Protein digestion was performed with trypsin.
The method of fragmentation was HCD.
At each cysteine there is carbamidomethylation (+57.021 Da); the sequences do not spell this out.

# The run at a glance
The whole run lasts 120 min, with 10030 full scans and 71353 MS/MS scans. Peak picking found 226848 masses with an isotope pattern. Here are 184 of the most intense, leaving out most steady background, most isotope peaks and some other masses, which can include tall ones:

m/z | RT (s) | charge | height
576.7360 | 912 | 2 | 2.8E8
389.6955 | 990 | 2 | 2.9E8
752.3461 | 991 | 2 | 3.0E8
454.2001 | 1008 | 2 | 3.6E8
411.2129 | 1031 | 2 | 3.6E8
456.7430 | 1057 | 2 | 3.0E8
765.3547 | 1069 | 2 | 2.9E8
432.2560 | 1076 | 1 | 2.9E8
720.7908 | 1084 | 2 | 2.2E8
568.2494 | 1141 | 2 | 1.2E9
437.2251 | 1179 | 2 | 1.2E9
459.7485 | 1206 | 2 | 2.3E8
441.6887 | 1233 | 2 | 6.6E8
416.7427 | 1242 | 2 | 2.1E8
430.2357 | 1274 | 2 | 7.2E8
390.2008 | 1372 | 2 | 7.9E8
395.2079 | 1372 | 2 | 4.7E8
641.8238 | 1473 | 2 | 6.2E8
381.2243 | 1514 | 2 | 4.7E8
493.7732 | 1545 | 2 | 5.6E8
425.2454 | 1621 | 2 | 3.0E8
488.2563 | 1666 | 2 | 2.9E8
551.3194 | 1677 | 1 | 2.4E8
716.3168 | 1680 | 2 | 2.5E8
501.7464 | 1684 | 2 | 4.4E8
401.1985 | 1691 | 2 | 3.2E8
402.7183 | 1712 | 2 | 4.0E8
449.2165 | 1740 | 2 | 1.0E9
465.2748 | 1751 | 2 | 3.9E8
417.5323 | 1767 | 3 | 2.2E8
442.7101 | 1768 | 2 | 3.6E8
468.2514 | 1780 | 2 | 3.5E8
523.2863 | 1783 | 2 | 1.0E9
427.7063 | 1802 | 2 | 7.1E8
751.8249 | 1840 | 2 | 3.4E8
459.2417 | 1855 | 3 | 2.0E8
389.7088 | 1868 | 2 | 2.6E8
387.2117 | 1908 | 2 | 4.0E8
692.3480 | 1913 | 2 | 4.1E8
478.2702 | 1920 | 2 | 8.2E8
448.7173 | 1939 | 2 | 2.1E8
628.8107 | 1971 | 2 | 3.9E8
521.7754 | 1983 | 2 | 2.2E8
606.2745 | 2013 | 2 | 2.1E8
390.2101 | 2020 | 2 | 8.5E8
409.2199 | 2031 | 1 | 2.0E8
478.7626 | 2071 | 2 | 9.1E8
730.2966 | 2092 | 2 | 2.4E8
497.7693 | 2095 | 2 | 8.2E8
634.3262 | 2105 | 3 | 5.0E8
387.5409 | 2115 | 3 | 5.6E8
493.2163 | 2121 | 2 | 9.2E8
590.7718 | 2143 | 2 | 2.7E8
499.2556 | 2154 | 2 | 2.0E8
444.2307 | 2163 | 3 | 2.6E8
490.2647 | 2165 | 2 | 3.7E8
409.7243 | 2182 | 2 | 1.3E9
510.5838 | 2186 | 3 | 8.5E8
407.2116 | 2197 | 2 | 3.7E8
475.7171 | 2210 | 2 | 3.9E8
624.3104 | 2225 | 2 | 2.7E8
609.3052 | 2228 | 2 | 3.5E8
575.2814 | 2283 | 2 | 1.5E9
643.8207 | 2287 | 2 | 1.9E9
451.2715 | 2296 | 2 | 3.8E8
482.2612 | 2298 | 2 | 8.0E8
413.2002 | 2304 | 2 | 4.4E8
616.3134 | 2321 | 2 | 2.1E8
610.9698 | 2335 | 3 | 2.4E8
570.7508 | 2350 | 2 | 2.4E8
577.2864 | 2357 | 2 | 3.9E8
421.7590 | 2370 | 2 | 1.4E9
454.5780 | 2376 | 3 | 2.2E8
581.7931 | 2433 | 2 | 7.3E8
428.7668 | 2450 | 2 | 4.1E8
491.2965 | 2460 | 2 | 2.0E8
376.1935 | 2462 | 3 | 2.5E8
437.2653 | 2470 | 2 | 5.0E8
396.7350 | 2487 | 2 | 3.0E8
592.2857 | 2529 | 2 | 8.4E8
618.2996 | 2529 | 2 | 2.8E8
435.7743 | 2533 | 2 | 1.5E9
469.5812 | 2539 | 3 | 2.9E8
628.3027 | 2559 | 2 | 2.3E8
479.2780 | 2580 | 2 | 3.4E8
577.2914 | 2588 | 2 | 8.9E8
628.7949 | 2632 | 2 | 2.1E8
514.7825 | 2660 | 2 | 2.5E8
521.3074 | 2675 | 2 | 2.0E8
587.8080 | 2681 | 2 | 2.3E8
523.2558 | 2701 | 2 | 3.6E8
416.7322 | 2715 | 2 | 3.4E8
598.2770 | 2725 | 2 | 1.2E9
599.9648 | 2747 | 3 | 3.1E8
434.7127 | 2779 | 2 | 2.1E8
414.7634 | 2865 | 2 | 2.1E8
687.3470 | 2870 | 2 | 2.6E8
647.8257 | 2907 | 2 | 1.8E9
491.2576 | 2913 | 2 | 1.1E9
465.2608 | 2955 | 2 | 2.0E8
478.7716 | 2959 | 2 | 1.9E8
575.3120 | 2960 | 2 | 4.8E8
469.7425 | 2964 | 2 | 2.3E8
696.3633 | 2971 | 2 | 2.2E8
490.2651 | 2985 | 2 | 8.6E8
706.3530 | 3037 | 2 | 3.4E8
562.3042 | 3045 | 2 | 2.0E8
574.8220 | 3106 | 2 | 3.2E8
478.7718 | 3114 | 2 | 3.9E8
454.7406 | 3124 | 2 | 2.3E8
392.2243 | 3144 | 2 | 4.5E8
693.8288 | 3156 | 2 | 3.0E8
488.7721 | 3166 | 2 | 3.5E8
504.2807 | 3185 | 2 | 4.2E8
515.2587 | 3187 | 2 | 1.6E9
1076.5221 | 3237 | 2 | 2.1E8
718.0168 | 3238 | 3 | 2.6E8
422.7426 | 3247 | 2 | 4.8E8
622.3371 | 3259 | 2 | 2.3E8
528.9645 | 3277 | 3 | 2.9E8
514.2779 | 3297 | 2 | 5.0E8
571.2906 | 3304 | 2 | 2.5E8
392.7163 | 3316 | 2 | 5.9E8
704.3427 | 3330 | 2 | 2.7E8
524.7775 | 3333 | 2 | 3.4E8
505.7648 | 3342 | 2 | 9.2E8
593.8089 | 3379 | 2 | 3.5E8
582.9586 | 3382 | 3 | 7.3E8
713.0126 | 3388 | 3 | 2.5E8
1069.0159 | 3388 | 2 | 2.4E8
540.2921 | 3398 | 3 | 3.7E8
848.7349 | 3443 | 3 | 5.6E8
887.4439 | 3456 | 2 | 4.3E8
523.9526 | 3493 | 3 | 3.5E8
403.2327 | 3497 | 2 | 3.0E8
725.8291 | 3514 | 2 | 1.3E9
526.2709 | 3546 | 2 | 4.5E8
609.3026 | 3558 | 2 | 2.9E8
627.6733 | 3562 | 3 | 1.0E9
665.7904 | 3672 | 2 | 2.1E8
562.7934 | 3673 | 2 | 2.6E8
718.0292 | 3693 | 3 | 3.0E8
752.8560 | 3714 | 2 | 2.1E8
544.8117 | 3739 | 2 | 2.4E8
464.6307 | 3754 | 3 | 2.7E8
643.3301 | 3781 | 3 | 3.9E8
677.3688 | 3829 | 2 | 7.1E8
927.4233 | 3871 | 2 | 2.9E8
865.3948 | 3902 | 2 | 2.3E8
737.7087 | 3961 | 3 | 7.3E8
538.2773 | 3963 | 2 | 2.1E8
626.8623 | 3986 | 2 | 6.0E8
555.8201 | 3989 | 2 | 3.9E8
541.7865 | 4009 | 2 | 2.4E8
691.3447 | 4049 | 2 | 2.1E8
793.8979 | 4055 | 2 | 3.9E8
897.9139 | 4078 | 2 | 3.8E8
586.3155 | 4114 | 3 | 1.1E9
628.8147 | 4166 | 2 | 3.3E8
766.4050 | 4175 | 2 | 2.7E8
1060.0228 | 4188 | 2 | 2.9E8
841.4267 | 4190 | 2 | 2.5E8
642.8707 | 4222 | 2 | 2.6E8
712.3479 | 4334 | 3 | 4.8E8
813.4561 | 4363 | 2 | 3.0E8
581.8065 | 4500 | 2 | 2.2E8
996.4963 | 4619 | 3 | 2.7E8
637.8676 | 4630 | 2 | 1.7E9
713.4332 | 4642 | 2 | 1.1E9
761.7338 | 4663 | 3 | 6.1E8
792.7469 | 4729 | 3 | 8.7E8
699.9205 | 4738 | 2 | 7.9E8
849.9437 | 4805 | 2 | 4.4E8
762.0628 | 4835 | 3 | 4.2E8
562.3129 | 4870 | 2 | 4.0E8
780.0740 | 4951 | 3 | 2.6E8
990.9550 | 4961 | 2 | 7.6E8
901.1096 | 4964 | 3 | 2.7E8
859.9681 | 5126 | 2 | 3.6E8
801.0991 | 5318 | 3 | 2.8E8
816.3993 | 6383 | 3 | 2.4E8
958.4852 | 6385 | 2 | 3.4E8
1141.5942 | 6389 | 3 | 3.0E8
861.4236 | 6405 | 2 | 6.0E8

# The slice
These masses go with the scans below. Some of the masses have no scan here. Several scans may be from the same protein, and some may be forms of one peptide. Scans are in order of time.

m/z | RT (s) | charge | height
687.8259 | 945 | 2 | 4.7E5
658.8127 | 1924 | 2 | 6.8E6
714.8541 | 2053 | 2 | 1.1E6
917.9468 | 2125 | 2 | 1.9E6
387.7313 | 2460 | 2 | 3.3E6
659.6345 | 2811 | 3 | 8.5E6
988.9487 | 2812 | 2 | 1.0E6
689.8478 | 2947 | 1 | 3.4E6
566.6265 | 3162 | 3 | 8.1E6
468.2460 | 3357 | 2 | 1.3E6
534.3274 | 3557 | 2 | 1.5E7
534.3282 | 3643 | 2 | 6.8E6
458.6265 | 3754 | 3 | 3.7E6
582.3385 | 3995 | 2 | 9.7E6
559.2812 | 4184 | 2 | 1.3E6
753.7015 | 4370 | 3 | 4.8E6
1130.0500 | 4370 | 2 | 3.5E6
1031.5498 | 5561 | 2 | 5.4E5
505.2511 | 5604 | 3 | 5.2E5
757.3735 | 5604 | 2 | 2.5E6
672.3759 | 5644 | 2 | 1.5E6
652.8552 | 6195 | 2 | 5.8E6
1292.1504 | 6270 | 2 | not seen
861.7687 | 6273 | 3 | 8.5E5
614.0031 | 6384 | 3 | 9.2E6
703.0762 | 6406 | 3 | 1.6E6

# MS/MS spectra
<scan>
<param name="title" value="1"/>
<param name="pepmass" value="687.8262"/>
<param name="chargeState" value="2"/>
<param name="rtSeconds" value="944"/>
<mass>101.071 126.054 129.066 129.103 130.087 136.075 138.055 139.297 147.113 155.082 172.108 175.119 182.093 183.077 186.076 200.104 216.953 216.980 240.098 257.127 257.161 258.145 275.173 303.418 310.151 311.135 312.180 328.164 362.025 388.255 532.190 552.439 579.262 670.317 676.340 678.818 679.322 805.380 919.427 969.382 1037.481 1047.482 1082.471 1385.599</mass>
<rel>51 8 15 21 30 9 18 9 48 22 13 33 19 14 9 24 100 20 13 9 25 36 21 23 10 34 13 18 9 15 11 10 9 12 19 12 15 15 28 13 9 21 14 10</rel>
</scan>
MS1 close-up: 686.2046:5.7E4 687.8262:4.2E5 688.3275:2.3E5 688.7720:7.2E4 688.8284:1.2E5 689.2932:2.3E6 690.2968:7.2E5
Call: QAQQNECQIQK - 99%
What each peak is:
147.113  y1
275.173  y2
388.255  y3
676.340  y5
805.380  y6
919.427  y7
1047.482  y8
200.104  b2
328.164  b3
129.103  y1-H2O
130.087  y1-NH3
257.161  y2-H2O
258.145  y2-NH3
579.262  y9-H2O 2+
182.093  b2-H2O
183.077  b2-NH3
310.151  b3-H2O
311.135  b3-NH3
969.382  b8-H2O
1082.471  b9-H2O
101.071  a1
172.108  a2
678.818  precursor-H2O 2+
679.322  precursor-NH3 2+
257.127  internal QQ

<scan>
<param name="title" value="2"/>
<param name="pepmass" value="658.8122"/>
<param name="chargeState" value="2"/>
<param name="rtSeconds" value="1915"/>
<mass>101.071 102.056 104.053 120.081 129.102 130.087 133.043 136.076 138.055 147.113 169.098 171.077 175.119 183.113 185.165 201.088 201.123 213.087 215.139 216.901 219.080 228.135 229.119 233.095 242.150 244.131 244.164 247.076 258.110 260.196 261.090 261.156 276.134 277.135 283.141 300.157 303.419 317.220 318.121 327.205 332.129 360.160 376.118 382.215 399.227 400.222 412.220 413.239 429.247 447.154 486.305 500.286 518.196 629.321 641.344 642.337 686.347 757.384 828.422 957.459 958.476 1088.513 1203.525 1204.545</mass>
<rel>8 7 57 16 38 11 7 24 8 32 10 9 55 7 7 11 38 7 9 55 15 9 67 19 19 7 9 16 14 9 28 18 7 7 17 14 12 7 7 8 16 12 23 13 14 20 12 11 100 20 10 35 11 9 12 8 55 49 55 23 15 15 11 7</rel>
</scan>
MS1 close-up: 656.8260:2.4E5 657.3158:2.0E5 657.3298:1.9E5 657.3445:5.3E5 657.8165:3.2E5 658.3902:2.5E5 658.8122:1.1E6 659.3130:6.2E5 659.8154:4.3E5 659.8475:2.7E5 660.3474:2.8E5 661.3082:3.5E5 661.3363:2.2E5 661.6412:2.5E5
Call: IDMEAAGEAPANK - 99%
What each peak is:
147.113  y1
261.156  y2
429.247  y4
500.286  y5
629.321  y6
686.347  y7
757.384  y8
828.422  y9
957.459  y10
1088.513  y11
1203.525  y12
229.119  b2
360.160  b3
129.102  y1-H2O
130.087  y1-NH3
244.131  y2-NH3
412.220  y4-NH3
201.123  a2
169.098  internal AP
201.088  internal EA
219.080  internal DM-CO
233.095  internal ME-CO
247.076  internal DM
258.110  internal AGE
261.090  internal ME
283.141  internal PAN
332.129  internal MEA
376.118  internal DME
447.154  internal DMEA
102.056  immonium E
104.053  immonium M

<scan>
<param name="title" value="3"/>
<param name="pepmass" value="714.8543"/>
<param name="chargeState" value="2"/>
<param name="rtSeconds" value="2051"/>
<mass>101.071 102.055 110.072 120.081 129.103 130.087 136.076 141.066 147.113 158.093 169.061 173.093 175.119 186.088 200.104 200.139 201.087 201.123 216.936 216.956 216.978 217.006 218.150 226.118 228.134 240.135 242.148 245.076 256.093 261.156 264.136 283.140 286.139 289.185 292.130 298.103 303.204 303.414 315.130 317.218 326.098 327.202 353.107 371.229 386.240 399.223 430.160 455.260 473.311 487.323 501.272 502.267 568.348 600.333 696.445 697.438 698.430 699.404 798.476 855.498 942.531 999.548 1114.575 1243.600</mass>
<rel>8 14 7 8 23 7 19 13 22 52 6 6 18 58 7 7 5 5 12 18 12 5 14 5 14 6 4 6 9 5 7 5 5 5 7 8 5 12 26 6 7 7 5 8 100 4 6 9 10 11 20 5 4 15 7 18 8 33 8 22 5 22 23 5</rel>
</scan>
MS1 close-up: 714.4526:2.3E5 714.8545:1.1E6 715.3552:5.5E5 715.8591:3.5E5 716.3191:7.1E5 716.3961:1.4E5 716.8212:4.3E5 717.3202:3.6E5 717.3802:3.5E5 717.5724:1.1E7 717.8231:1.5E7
Call: NAEDGSGVVVDPAAK - 99%
What each peak is:
147.113  y1
218.150  y2
289.185  y3
386.240  y4
501.272  y5
600.333  y6
699.404  y7
798.476  y8
855.498  y9
942.531  y10
999.548  y11
1114.575  y12
1243.600  y13
186.088  b2
315.130  b3
430.160  b4
129.103  y1-H2O
130.087  y1-NH3
200.139  y2-H2O
201.123  y2-NH3
169.061  b2-NH3
298.103  b3-NH3
158.093  a2
173.093  internal AE-CO
201.087  internal AE
240.135  internal PAA
245.076  internal ED
102.055  immonium E

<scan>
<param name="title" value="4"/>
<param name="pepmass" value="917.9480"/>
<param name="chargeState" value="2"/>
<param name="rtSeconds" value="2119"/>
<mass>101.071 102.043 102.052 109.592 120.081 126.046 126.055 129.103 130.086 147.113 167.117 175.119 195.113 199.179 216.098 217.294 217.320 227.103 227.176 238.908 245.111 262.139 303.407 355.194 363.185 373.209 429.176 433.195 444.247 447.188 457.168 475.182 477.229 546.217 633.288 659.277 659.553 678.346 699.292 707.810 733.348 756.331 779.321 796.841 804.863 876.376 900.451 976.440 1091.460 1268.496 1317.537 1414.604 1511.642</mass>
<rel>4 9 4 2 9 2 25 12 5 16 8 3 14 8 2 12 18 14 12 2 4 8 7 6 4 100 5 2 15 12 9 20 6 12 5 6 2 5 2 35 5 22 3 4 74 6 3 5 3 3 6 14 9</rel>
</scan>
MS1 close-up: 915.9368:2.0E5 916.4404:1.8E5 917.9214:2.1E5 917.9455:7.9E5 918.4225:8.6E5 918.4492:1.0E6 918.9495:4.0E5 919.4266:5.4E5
Call: LLPPPPEDQDQQNTDK - 99%
What each peak is:
147.113  y1
262.139  y2
363.185  y3
477.229  y4
733.348  y6
976.440  y8
1091.460  y9
1317.537  y11
659.277  y11 2+
1414.604  y12
707.810  y12 2+
1511.642  y13
756.331  y13 2+
804.863  y14 2+
227.176  b2
129.103  y1-H2O
130.086  y1-NH3
245.111  y2-NH3
699.292  y12-NH3 2+
199.179  a2
167.117  internal PP-CO
195.113  internal PP
216.098  internal NT
227.103  internal PE
633.288  internal PPPPED
101.071  immonium Q

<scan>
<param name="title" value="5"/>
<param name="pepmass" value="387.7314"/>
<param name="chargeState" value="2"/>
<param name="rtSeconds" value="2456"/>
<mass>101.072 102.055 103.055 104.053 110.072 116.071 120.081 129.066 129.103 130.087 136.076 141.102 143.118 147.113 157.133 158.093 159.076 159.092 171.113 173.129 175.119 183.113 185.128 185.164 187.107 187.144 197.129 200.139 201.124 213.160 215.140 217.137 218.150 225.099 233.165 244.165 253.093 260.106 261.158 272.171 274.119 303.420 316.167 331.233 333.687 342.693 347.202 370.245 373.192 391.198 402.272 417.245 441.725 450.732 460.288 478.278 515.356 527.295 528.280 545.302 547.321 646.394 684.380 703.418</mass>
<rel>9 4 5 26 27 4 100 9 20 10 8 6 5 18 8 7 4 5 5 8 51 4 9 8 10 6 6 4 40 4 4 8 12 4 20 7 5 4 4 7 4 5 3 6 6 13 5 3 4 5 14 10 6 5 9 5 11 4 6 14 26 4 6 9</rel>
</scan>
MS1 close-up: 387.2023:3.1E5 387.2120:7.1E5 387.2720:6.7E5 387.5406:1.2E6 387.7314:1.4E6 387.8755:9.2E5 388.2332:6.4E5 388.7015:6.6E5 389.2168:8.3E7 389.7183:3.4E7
Call: AGMIALAK - 99%
What each peak is:
147.113  y1
218.150  y2
331.233  y3
402.272  y4
515.356  y5
646.394  y6
703.418  y7
129.066  b2
260.106  b3
373.192  b4
129.103  y1-H2O
130.087  y1-NH3
200.139  y2-H2O
201.124  y2-NH3
101.072  a2
316.167  internal MIA
104.053  immonium M
Looks chimeric with: FITDHSITAR/3 at m/z 387.54, with y1 175.119, b2 261.158, y3 347.202, y4 460.288, y5 547.321, y6 684.380

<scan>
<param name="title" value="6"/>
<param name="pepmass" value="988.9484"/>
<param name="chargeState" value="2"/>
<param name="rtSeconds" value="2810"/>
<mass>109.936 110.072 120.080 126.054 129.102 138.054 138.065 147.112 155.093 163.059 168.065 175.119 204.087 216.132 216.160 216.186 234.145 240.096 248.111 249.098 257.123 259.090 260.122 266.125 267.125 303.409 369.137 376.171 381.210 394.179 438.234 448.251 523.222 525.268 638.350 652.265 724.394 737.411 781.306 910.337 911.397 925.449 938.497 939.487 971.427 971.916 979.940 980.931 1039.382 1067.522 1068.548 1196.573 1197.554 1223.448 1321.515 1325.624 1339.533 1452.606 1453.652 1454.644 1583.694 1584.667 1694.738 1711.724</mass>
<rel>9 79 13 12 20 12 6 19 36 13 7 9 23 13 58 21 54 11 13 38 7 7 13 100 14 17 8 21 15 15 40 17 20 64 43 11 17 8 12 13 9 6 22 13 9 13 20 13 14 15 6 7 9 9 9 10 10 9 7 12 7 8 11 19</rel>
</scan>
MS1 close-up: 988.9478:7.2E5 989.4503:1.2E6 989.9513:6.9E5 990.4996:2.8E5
Call: HQQEEEEEGGSVLSGFSK - 99%
What each peak is:
147.112  y1
234.145  y2
381.210  y3
438.234  y4
525.268  y5
638.350  y6
737.411  y7
938.497  y10
1067.522  y11
1196.573  y12
1325.624  y13
1454.644  y14
1583.694  y15
1711.724  y16
266.125  b2
394.179  b3
523.222  b4
652.265  b5
781.306  b6
910.337  b7
1039.382  b8
1339.533  b12
1452.606  b13
129.102  y1-H2O
216.132  y2-H2O
1694.738  y16-NH3
911.397  y17-H2O 2+
248.111  b2-H2O
249.098  b2-NH3
376.171  b3-H2O
1223.448  b11-NH3
1321.515  b12-H2O
979.940  precursor-H2O 2+
257.123  internal QQ
259.090  internal EE
110.072  immonium H
120.080  immonium F

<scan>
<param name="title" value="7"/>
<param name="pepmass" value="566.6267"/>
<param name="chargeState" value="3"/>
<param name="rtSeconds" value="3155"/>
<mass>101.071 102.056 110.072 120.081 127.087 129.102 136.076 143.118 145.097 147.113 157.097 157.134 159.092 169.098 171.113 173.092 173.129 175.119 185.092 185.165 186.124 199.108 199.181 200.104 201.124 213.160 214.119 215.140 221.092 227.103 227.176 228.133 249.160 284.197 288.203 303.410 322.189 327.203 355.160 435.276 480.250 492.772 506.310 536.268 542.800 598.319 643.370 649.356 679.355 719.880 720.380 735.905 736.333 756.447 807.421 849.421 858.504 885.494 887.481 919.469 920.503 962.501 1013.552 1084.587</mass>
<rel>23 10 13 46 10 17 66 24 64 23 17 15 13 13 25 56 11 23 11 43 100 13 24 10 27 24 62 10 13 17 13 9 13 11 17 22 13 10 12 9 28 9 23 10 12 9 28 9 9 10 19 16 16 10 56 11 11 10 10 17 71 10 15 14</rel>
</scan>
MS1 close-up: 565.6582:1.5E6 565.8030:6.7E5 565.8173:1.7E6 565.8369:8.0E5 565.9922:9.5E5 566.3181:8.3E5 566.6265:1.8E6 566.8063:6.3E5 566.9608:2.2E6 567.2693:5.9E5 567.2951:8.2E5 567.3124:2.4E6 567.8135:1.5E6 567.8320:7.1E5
Call: TASPEQAQEIHAFIR - 99%
What each peak is:
175.119  y1
288.203  y2
435.276  y3
506.310  y4
643.370  y5
322.189  y5 2+
756.447  y6
885.494  y7
1013.552  y8
1084.587  y9
542.800  y9 2+
719.880  y12 2+
480.250  y12 3+
173.092  b2
598.319  y10-NH3 2+
145.097  a2
355.160  internal PEQ
101.071  immonium Q
102.056  immonium E
110.072  immonium H
120.081  immonium F

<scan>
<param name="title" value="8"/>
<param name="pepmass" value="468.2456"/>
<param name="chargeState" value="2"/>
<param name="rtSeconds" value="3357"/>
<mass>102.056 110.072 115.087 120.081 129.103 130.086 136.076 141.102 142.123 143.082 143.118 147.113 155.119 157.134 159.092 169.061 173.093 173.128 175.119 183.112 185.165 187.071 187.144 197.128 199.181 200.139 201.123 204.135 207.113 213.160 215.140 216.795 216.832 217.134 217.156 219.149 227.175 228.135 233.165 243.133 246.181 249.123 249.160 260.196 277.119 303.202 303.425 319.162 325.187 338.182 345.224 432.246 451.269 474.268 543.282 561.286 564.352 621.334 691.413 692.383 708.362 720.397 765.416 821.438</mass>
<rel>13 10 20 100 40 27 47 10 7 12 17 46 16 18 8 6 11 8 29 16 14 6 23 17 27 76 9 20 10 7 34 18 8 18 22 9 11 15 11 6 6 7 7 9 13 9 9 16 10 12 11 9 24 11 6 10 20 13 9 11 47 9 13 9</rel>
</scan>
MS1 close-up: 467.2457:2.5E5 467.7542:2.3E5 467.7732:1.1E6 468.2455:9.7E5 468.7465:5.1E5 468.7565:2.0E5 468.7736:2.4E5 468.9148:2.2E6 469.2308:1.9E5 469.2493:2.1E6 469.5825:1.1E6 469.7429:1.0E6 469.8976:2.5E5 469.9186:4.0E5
Call: NIFEIDGK - 99%
What each peak is:
147.113  y1
204.135  y2
319.162  y3
432.246  y4
561.286  y5
708.362  y6
821.438  y7
228.135  b2
129.103  y1-H2O
130.086  y1-NH3
543.282  y5-H2O
200.139  a2
102.056  immonium E
120.081  immonium F

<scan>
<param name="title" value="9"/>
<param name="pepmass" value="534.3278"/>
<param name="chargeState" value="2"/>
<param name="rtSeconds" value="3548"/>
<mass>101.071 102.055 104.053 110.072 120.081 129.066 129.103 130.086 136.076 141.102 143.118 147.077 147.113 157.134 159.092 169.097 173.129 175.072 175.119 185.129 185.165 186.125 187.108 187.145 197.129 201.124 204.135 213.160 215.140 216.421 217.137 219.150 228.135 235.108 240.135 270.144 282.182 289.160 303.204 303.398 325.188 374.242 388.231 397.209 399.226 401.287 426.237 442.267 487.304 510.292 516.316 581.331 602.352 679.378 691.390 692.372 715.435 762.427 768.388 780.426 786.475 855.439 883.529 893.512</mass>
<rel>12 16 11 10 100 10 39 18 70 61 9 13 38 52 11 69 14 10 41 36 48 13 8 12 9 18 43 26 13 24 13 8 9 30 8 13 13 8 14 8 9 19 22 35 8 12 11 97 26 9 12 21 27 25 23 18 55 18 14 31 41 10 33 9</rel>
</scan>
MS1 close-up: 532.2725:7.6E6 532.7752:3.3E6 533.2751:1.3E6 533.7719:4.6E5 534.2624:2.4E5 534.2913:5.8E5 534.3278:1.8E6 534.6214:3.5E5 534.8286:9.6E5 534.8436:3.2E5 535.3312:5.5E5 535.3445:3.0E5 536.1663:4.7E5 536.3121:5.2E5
Call: IAPALDIAVGK - 99%
What each peak is:
147.113  y1
204.135  y2
303.204  y3
374.242  y4
602.352  y6
715.435  y7
786.475  y8
883.529  y9
442.267  y9 2+
185.129  b2
282.182  b3
581.331  b6
129.103  y1-H2O
130.086  y1-NH3
186.125  y2-H2O
187.108  y2-NH3
157.134  a2
228.135  internal AVG
240.135  internal APA
397.209  internal PALD
399.226  internal DIAV
510.292  internal PALDI

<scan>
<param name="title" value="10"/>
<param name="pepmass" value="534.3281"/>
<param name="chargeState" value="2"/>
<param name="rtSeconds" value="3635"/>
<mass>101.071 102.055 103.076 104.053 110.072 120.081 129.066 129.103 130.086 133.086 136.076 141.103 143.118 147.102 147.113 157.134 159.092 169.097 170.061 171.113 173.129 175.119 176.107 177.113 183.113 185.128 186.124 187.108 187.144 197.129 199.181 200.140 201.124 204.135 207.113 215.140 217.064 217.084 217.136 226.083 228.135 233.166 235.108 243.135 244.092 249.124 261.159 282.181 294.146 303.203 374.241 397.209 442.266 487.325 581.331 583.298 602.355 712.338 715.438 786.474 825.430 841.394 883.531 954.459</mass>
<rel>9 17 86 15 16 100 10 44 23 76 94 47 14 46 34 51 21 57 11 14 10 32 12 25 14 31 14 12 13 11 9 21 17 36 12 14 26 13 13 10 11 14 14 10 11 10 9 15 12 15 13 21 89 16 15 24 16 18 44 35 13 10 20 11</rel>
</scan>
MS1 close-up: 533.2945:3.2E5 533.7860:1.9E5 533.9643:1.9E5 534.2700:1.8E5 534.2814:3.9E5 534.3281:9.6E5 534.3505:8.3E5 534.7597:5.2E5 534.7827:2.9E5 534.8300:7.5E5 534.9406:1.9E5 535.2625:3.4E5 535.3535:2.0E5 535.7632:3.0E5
The same precursor as scan 9. The peaks in common include scan 9's y2, y3, y4, y6, y7, y8, y9 and y9 2+.
Call: IAPALDIAVGK - 99%
What each peak is:
147.113  y1
204.135  y2
303.203  y3
374.241  y4
487.325  y5
602.355  y6
715.438  y7
786.474  y8
883.531  y9
442.266  y9 2+
185.128  b2
282.181  b3
581.331  b6
129.103  y1-H2O
130.086  y1-NH3
186.124  y2-H2O
187.108  y2-NH3
157.134  a2
228.135  internal AVG
397.209  internal PALD

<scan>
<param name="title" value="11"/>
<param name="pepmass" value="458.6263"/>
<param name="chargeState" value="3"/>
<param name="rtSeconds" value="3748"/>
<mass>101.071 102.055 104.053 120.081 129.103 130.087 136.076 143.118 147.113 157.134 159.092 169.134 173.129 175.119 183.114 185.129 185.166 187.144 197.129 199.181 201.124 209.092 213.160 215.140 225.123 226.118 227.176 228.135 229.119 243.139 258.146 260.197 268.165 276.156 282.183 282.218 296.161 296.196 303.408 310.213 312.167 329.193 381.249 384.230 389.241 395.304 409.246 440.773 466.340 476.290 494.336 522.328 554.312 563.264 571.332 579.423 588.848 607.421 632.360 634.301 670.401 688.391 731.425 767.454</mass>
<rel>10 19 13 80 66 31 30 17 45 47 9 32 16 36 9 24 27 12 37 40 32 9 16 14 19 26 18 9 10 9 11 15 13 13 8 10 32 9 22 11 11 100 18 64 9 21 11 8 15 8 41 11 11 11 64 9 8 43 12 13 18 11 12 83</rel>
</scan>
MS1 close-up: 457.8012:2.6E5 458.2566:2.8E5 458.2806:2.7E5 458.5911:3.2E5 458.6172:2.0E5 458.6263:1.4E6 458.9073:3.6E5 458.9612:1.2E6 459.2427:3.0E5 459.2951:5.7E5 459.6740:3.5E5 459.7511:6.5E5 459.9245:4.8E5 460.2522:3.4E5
Call: LIT[Dehydrated]LAIPVNKPGR - 85% or other - 15%
What each peak is:
175.119  y1
329.193  y3
571.332  y5
670.401  y6
767.454  y7
384.230  y7 2+
440.773  y8 2+
476.290  y9 2+
227.176  b2
310.213  b3
494.336  b5
607.421  b6
312.167  y3-NH3
199.181  a2
282.218  a3
466.340  a5
579.423  a6
268.165  internal T[Dehydrated]LA
282.183  internal AIP
381.249  internal IT[Dehydrated]LA

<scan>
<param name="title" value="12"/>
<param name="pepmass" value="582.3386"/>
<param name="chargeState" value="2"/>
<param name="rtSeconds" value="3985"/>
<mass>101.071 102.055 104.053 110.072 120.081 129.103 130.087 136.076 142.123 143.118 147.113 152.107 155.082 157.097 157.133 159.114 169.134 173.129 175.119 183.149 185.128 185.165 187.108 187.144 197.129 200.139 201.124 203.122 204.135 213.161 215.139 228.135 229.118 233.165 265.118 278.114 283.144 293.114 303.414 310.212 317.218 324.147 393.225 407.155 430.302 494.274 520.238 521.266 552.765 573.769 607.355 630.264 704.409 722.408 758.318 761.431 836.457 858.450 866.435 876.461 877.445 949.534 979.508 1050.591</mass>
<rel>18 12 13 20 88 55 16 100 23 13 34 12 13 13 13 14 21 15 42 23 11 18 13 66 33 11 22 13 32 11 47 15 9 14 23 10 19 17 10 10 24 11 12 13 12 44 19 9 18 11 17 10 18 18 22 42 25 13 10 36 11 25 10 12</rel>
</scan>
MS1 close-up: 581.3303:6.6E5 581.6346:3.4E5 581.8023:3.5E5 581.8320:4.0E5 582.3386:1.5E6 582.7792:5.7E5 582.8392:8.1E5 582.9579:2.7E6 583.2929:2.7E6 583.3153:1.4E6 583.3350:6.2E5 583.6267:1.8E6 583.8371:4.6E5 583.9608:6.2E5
Call: LTLNYEIIGK - 99%
What each peak is:
147.113  y1
204.135  y2
317.218  y3
430.302  y4
722.408  y6
836.457  y7
949.534  y8
1050.591  y9
215.139  b2
129.103  y1-H2O
130.087  y1-NH3
187.108  y2-NH3
197.129  b2-H2O
310.212  b3-H2O
187.144  a2
407.155  internal NYE
520.238  internal LNYE
102.055  immonium E
136.076  immonium Y
Looks chimeric with: FSHSGNQLDGPITAFR/3 at m/z 582.96, with y1 175.119, y3 393.225, y4 494.274, y5 607.355, b6 630.264, y6 704.409, b7 758.318, y7 761.431, y8 876.461

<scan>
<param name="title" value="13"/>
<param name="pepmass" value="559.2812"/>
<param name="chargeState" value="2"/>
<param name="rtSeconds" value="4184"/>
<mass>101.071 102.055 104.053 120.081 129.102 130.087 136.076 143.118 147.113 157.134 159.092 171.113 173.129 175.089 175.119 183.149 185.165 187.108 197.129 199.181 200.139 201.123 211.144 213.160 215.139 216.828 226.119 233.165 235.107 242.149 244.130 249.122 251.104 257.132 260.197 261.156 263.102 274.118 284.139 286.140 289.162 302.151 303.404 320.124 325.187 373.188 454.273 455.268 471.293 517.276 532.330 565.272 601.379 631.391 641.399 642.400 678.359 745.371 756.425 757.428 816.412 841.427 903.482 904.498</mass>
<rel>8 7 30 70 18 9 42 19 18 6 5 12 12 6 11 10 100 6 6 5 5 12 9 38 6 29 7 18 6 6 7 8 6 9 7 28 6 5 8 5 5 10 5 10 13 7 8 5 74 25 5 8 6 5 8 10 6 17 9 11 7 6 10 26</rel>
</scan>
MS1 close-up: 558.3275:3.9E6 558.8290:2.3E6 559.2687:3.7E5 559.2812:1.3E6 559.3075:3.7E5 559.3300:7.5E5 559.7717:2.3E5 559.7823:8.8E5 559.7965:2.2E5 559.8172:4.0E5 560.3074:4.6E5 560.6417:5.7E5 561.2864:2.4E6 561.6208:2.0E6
Call: GLMAPMPWSK - 99%
What each peak is:
147.113  y1
517.276  y4
745.371  y6
816.412  y7
171.113  b2
302.151  b3
373.188  b4
129.102  y1-H2O
130.087  y1-NH3
284.139  b3-H2O
143.118  a2
104.053  immonium M
159.092  immonium W

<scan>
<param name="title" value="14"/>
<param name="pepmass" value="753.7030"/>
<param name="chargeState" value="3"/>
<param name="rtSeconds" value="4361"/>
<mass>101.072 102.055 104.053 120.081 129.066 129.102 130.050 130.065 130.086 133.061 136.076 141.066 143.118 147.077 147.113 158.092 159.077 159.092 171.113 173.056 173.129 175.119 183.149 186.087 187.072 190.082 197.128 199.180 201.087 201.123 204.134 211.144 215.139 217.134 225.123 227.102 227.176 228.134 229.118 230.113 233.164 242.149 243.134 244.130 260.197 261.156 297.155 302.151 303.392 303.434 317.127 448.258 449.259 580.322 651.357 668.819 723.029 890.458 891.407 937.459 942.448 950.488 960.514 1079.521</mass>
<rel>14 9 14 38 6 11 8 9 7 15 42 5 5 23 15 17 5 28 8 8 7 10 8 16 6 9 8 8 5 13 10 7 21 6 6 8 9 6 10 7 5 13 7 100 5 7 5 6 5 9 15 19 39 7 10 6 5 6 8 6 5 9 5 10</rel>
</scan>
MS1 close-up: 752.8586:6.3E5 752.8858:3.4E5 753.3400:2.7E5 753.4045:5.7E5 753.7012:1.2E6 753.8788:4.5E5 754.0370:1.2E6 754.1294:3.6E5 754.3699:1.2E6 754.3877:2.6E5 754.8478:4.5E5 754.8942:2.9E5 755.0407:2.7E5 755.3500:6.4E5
Call: RFYLAGNQEQEFLQYQPQ - 90%
What each peak is:
147.077  y1
244.130  y2
580.322  b4
651.357  b5
950.488  b8
1079.521  b9
668.819  b11 2+
129.066  y1-H2O
130.050  y1-NH3
227.102  y2-NH3
242.149  internal LAG
101.072  immonium Q
102.055  immonium E
120.081  immonium F
136.076  immonium Y

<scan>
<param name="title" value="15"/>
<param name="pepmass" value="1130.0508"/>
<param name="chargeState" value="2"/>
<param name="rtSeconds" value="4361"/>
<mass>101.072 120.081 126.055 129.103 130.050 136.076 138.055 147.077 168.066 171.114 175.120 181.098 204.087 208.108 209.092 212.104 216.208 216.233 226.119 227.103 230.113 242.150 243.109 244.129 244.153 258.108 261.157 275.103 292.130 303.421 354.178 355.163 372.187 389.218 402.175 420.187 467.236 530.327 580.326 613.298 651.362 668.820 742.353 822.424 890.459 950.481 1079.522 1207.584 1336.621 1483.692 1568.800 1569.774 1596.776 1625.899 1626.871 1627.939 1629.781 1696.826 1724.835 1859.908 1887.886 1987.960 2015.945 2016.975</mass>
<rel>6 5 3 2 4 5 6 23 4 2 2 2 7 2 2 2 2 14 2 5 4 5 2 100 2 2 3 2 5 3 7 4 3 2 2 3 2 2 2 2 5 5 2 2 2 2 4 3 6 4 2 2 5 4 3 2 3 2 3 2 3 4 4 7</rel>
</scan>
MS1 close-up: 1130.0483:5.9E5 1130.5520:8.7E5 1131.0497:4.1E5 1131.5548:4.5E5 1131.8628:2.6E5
The same neutral mass as scan 14, at another charge and at about the same time. Shared peaks include scan 14's b4, b5, b8, b9, b11 2+, y1 and y2.
Call: RFYLAGNQEQEFLQYQPQ - 99%
What each peak is:
147.077  y1
244.129  y2
372.187  y3
467.236  b3
580.326  b4
651.362  b5
822.424  b7
950.481  b8
1079.522  b9
1207.584  b10
1336.621  b11
668.820  b11 2+
1483.692  b12
742.353  b12 2+
1596.776  b13
1724.835  b14
1887.886  b15
2015.945  b16
130.050  y1-NH3
226.119  y2-H2O
227.103  y2-NH3
354.178  y3-H2O
355.163  y3-NH3
1859.908  a15
1987.960  a16
230.113  internal QE-CO
242.150  internal LQ
243.109  internal NQ
258.108  internal QE
261.157  internal FL
292.130  internal QY
389.218  internal FLQ
420.187  internal QYQ
101.072  immonium Q
120.081  immonium F
136.076  immonium Y

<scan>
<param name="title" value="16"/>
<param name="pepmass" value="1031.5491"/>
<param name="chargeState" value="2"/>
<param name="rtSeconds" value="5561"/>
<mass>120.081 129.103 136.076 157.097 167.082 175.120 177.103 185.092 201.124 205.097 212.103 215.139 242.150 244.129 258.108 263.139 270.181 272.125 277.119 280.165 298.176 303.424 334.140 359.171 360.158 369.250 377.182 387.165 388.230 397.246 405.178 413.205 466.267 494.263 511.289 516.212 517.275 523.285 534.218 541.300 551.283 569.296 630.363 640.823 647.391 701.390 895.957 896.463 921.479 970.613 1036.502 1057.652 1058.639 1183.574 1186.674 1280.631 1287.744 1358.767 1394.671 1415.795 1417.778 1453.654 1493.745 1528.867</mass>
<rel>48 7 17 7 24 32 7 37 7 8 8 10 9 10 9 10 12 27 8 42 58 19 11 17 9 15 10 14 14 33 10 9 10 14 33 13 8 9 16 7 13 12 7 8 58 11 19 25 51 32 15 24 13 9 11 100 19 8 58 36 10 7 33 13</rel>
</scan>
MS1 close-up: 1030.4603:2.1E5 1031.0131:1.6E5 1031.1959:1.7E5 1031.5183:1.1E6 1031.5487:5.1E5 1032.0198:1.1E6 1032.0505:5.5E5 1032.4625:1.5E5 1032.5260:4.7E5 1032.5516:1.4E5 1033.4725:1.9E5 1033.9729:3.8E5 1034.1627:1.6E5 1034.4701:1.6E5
Call: EAGFEIGATESPIIPLYVR - 99%
What each peak is:
175.120  y1
647.391  y5
970.613  y8
1057.652  y9
1186.674  y10
1287.744  y11
1358.767  y12
1415.795  y13
1528.867  y14
258.108  b3
405.178  b4
534.218  b5
630.363  y5-NH3
387.165  b4-H2O
516.212  b5-H2O
377.182  a4
242.150  internal IGA
280.165  internal SPI-H2O
298.176  internal SPI
334.140  internal GFE
120.081  immonium F
136.076  immonium Y

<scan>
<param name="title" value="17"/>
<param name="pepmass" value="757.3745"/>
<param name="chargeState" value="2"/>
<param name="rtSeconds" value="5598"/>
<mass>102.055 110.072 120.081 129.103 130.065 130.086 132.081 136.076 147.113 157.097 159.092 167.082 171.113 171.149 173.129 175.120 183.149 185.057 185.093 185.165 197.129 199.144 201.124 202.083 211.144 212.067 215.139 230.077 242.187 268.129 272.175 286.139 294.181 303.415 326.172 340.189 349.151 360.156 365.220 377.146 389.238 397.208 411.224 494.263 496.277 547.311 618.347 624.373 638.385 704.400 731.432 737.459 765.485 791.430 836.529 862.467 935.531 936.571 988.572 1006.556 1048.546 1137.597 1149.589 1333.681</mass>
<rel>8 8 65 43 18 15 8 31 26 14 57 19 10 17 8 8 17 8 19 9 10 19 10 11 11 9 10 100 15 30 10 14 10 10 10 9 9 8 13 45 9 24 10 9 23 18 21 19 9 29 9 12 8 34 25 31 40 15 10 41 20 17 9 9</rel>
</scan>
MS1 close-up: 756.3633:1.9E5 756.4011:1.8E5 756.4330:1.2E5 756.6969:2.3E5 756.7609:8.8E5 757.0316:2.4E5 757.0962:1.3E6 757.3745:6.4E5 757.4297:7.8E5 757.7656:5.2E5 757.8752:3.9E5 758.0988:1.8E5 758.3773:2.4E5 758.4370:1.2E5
Call: DNFMAGFIAGTLEK - 99%
What each peak is:
147.113  y1
389.238  y3
547.311  y5
618.347  y6
731.432  y7
935.531  y9
1006.556  y10
1137.597  y11
230.077  b2
377.146  b3
129.103  y1-H2O
130.086  y1-NH3
212.067  b2-H2O
202.083  a2
349.151  a3
102.055  immonium E
120.081  immonium F

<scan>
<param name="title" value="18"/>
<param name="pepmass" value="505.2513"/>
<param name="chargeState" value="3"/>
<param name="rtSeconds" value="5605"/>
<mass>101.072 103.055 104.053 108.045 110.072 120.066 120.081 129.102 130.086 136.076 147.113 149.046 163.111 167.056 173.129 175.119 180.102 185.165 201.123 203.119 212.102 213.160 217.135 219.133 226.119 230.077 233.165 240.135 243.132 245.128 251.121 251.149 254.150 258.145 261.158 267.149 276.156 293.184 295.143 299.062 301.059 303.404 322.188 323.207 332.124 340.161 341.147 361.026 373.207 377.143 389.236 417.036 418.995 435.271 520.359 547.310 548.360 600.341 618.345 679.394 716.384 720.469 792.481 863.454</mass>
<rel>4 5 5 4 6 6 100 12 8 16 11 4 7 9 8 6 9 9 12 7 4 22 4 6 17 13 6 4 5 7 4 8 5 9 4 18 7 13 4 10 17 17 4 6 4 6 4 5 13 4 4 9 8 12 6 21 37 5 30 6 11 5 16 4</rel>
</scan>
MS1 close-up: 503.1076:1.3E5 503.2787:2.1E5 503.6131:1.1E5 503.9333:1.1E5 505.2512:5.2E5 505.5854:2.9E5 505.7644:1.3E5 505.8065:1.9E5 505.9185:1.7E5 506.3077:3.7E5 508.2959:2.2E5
Same neutral mass as scan 17, in a different charge state and at about the same time. Recurring here: that scan's b2, b3, y1, y3, y5 and y6.
Call: DNFMAGFIAGTLEK - 99%
What each peak is:
147.113  y1
276.156  y2
389.236  y3
547.310  y5
618.345  y6
230.077  b2
377.143  b3
129.102  y1-H2O
130.086  y1-NH3
258.145  y2-H2O
600.341  y6-H2O
104.053  immonium M
120.081  immonium F

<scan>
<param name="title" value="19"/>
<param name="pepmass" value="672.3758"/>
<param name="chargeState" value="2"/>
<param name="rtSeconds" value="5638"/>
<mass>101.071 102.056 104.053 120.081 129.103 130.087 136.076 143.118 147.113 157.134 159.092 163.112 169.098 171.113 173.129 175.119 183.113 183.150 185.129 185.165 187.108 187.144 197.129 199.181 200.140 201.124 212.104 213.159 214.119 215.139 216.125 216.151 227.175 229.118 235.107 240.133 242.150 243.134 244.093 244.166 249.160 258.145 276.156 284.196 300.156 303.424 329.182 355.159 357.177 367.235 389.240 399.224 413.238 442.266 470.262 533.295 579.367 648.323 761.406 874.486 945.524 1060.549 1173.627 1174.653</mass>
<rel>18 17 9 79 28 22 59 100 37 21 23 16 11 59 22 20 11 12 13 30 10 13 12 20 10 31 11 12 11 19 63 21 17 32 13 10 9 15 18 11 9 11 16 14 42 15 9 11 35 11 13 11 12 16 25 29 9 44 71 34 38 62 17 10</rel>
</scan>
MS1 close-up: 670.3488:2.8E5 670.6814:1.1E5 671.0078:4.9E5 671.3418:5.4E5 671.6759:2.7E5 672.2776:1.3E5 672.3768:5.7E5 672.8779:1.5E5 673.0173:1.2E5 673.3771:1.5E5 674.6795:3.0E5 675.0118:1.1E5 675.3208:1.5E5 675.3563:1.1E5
Call: unassigned

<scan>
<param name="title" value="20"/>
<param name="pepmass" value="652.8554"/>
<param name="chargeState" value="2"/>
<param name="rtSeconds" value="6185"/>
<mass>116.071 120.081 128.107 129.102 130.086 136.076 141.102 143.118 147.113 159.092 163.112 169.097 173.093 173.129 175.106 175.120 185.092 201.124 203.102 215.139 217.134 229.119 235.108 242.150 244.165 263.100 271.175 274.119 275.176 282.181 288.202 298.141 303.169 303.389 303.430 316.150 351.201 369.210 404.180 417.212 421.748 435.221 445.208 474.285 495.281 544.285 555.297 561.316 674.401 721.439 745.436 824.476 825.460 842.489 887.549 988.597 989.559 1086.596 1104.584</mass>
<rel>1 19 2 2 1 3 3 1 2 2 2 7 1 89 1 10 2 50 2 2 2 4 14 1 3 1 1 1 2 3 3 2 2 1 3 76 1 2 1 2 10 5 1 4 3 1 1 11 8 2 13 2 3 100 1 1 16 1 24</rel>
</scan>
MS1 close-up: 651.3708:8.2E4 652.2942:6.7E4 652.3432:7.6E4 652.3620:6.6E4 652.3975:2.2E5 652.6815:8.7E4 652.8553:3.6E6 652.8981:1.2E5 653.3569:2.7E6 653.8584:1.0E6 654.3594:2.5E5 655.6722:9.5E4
Call: SLDFPALSWLR - 99%
What each peak is:
175.120  y1
288.202  y2
474.285  y3
561.316  y4
674.401  y5
745.436  y6
842.489  y7
421.748  y7 2+
989.559  y8
495.281  y8 2+
1104.584  y9
201.124  b2
316.150  b3
271.175  y2-NH3
544.285  y4-NH3
824.476  y7-H2O
825.460  y7-NH3
298.141  b3-H2O
445.208  b4-H2O
173.129  a2
141.102  internal PA-CO
169.097  internal PA
229.119  internal LD
235.108  internal DF-CO
263.100  internal DF
274.119  internal SW
282.181  internal PAL
369.210  internal PALS
555.297  internal PALSW
120.081  immonium F
159.092  immonium W

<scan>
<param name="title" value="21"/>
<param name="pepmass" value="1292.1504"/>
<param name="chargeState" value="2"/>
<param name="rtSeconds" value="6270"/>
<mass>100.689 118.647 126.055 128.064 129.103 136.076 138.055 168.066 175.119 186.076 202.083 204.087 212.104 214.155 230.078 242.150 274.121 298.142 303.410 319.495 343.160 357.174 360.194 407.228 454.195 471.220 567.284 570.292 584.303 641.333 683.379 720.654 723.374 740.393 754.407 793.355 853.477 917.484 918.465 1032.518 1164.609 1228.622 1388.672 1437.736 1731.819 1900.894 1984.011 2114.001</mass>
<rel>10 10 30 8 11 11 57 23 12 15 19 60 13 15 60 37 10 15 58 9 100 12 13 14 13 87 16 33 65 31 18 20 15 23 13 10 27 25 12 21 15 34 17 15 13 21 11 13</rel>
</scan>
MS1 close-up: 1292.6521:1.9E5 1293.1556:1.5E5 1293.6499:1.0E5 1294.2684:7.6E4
Call: NDIQIVGINDLCPVDYLAYM[Oxidation]LK - 99%
What each peak is:
407.228  y3
570.292  y4
641.333  y5
754.407  y6
917.484  y7
1032.518  y8
1228.622  y10
1388.672  y11
1900.894  y16
230.078  b2
343.160  b3
471.220  b4
584.303  b5
683.379  b6
740.393  b7
853.477  b8
129.103  y1-H2O
1437.736  y12-CH4SO
454.195  b4-NH3
567.284  b5-NH3
723.374  b7-NH3
202.083  a2
214.155  internal IQ-CO
242.150  internal IQ
274.121  internal LC
357.174  internal DIQ
136.076  immonium Y

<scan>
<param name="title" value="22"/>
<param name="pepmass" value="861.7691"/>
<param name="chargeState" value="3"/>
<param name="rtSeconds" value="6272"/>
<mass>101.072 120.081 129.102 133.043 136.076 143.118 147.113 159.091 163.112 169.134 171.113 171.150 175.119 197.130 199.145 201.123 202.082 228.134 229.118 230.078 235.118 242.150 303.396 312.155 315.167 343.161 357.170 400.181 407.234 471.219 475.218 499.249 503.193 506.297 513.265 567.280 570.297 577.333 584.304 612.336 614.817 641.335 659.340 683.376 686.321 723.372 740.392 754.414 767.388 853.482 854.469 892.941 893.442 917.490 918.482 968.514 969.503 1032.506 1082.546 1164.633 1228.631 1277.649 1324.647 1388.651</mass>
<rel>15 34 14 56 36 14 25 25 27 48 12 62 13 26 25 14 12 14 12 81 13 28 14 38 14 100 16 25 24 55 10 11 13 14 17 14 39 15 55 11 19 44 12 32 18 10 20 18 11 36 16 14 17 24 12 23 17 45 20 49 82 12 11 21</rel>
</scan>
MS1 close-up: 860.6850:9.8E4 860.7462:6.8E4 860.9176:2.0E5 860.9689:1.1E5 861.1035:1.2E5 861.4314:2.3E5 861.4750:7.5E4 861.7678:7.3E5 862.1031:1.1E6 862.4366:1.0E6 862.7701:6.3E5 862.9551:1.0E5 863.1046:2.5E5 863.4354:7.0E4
Same neutral mass as scan 21, in a different charge state and at about the same time. The peaks in common include that scan's y3, y4, y5, y6, y7, y8, y10 and y11.
Call: NDIQIVGINDLCPVDYLAYM[Oxidation]LK - 99%
What each peak is:
147.113  y1
407.234  y3
570.297  y4
641.335  y5
754.414  y6
917.490  y7
1032.506  y8
1228.631  y10
614.817  y10 2+
1388.651  y11
230.078  b2
343.161  b3
471.219  b4
584.304  b5
683.376  b6
740.392  b7
853.482  b8
1082.546  b10
129.102  y1-H2O
506.297  y4-CH4SO
577.333  y5-CH4SO
968.514  y8-CH4SO
1164.633  y10-CH4SO
686.321  y11-NH3 2+
567.280  b5-NH3
723.372  b7-NH3
202.082  a2
315.167  a3
143.118  internal GI-CO
169.134  internal PV-CO
171.113  internal GI
197.130  internal PV
201.123  internal DI-CO
228.134  internal IN
229.118  internal DI
242.150  internal IQ
312.155  internal PVD
400.181  internal GIND
475.218  internal PVDY
503.193  internal NDLC
659.340  internal PVDYLA
101.072  immonium Q
133.043  immonium C(cam)
136.076  immonium Y

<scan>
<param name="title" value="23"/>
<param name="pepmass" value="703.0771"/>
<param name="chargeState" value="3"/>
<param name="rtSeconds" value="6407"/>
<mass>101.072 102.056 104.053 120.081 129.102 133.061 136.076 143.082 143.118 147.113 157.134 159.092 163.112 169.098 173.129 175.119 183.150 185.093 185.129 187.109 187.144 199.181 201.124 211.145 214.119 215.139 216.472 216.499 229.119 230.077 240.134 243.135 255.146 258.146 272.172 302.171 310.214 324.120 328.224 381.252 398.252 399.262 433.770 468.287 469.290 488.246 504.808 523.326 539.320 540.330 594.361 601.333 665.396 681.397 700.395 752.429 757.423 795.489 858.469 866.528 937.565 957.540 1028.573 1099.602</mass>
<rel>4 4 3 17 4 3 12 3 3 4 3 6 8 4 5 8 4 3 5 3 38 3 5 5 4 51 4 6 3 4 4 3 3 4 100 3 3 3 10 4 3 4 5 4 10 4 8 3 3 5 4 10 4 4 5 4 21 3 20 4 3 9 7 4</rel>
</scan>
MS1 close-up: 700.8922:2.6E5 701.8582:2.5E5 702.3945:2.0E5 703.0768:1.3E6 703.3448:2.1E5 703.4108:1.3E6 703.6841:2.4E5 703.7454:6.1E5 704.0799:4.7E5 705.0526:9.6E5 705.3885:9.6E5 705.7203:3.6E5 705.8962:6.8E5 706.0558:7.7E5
Call: TLLASPLVAAAAAVTGVITDPR - 99%
What each peak is:
175.119  y1
272.172  y2
488.246  y4
601.333  y5
700.395  y6
757.423  y7
858.469  y8
957.540  y9
1028.573  y10
1099.602  y11
215.139  b2
328.224  b3
399.262  b4
795.489  b8
866.528  b9
937.565  b10
255.146  y2-NH3
310.214  b3-H2O
381.252  b4-H2O
468.287  b5-H2O
187.144  a2
143.082  internal AA
157.134  internal LA-CO
173.129  internal VT-CO
183.150  internal PL-CO
185.093  internal SP
185.129  internal LA
201.124  internal VT
211.145  internal PL
214.119  internal AAA
240.134  internal VTG-H2O
258.146  internal VTG
523.326  internal PLVAAA

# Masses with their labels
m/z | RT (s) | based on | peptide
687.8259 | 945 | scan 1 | QAQQNECQIQK
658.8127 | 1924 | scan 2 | IDMEAAGEAPANK
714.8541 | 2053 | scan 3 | NAEDGSGVVVDPAAK
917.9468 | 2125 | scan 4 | LLPPPPEDQDQQNTDK
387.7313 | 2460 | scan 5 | AGMIALAK
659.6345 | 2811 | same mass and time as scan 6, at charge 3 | HQQEEEEEGGSVLSGFSK
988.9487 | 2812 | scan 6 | HQQEEEEEGGSVLSGFSK
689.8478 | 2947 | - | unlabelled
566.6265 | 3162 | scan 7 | TASPEQAQEIHAFIR
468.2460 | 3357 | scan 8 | NIFEIDGK
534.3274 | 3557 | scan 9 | IAPALDIAVGK
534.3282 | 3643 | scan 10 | IAPALDIAVGK
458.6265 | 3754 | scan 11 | LIT[Dehydrated]LAIPVNKPGR
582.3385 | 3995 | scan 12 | LTLNYEIIGK
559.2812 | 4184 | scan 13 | GLMAPMPWSK
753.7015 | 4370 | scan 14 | RFYLAGNQEQEFLQYQPQ
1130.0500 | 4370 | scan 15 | RFYLAGNQEQEFLQYQPQ
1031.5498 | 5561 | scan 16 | EAGFEIGATESPIIPLYVR
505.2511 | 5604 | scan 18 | DNFMAGFIAGTLEK
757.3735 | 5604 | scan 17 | DNFMAGFIAGTLEK
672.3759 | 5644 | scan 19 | unlabelled
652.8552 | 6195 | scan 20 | SLDFPALSWLR
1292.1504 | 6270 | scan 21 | NDIQIVGINDLCPVDYLAYM[Oxidation]LK
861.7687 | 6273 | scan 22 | NDIQIVGINDLCPVDYLAYM[Oxidation]LK
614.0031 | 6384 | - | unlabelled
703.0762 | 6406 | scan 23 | TLLASPLVAAAAAVTGVITDPR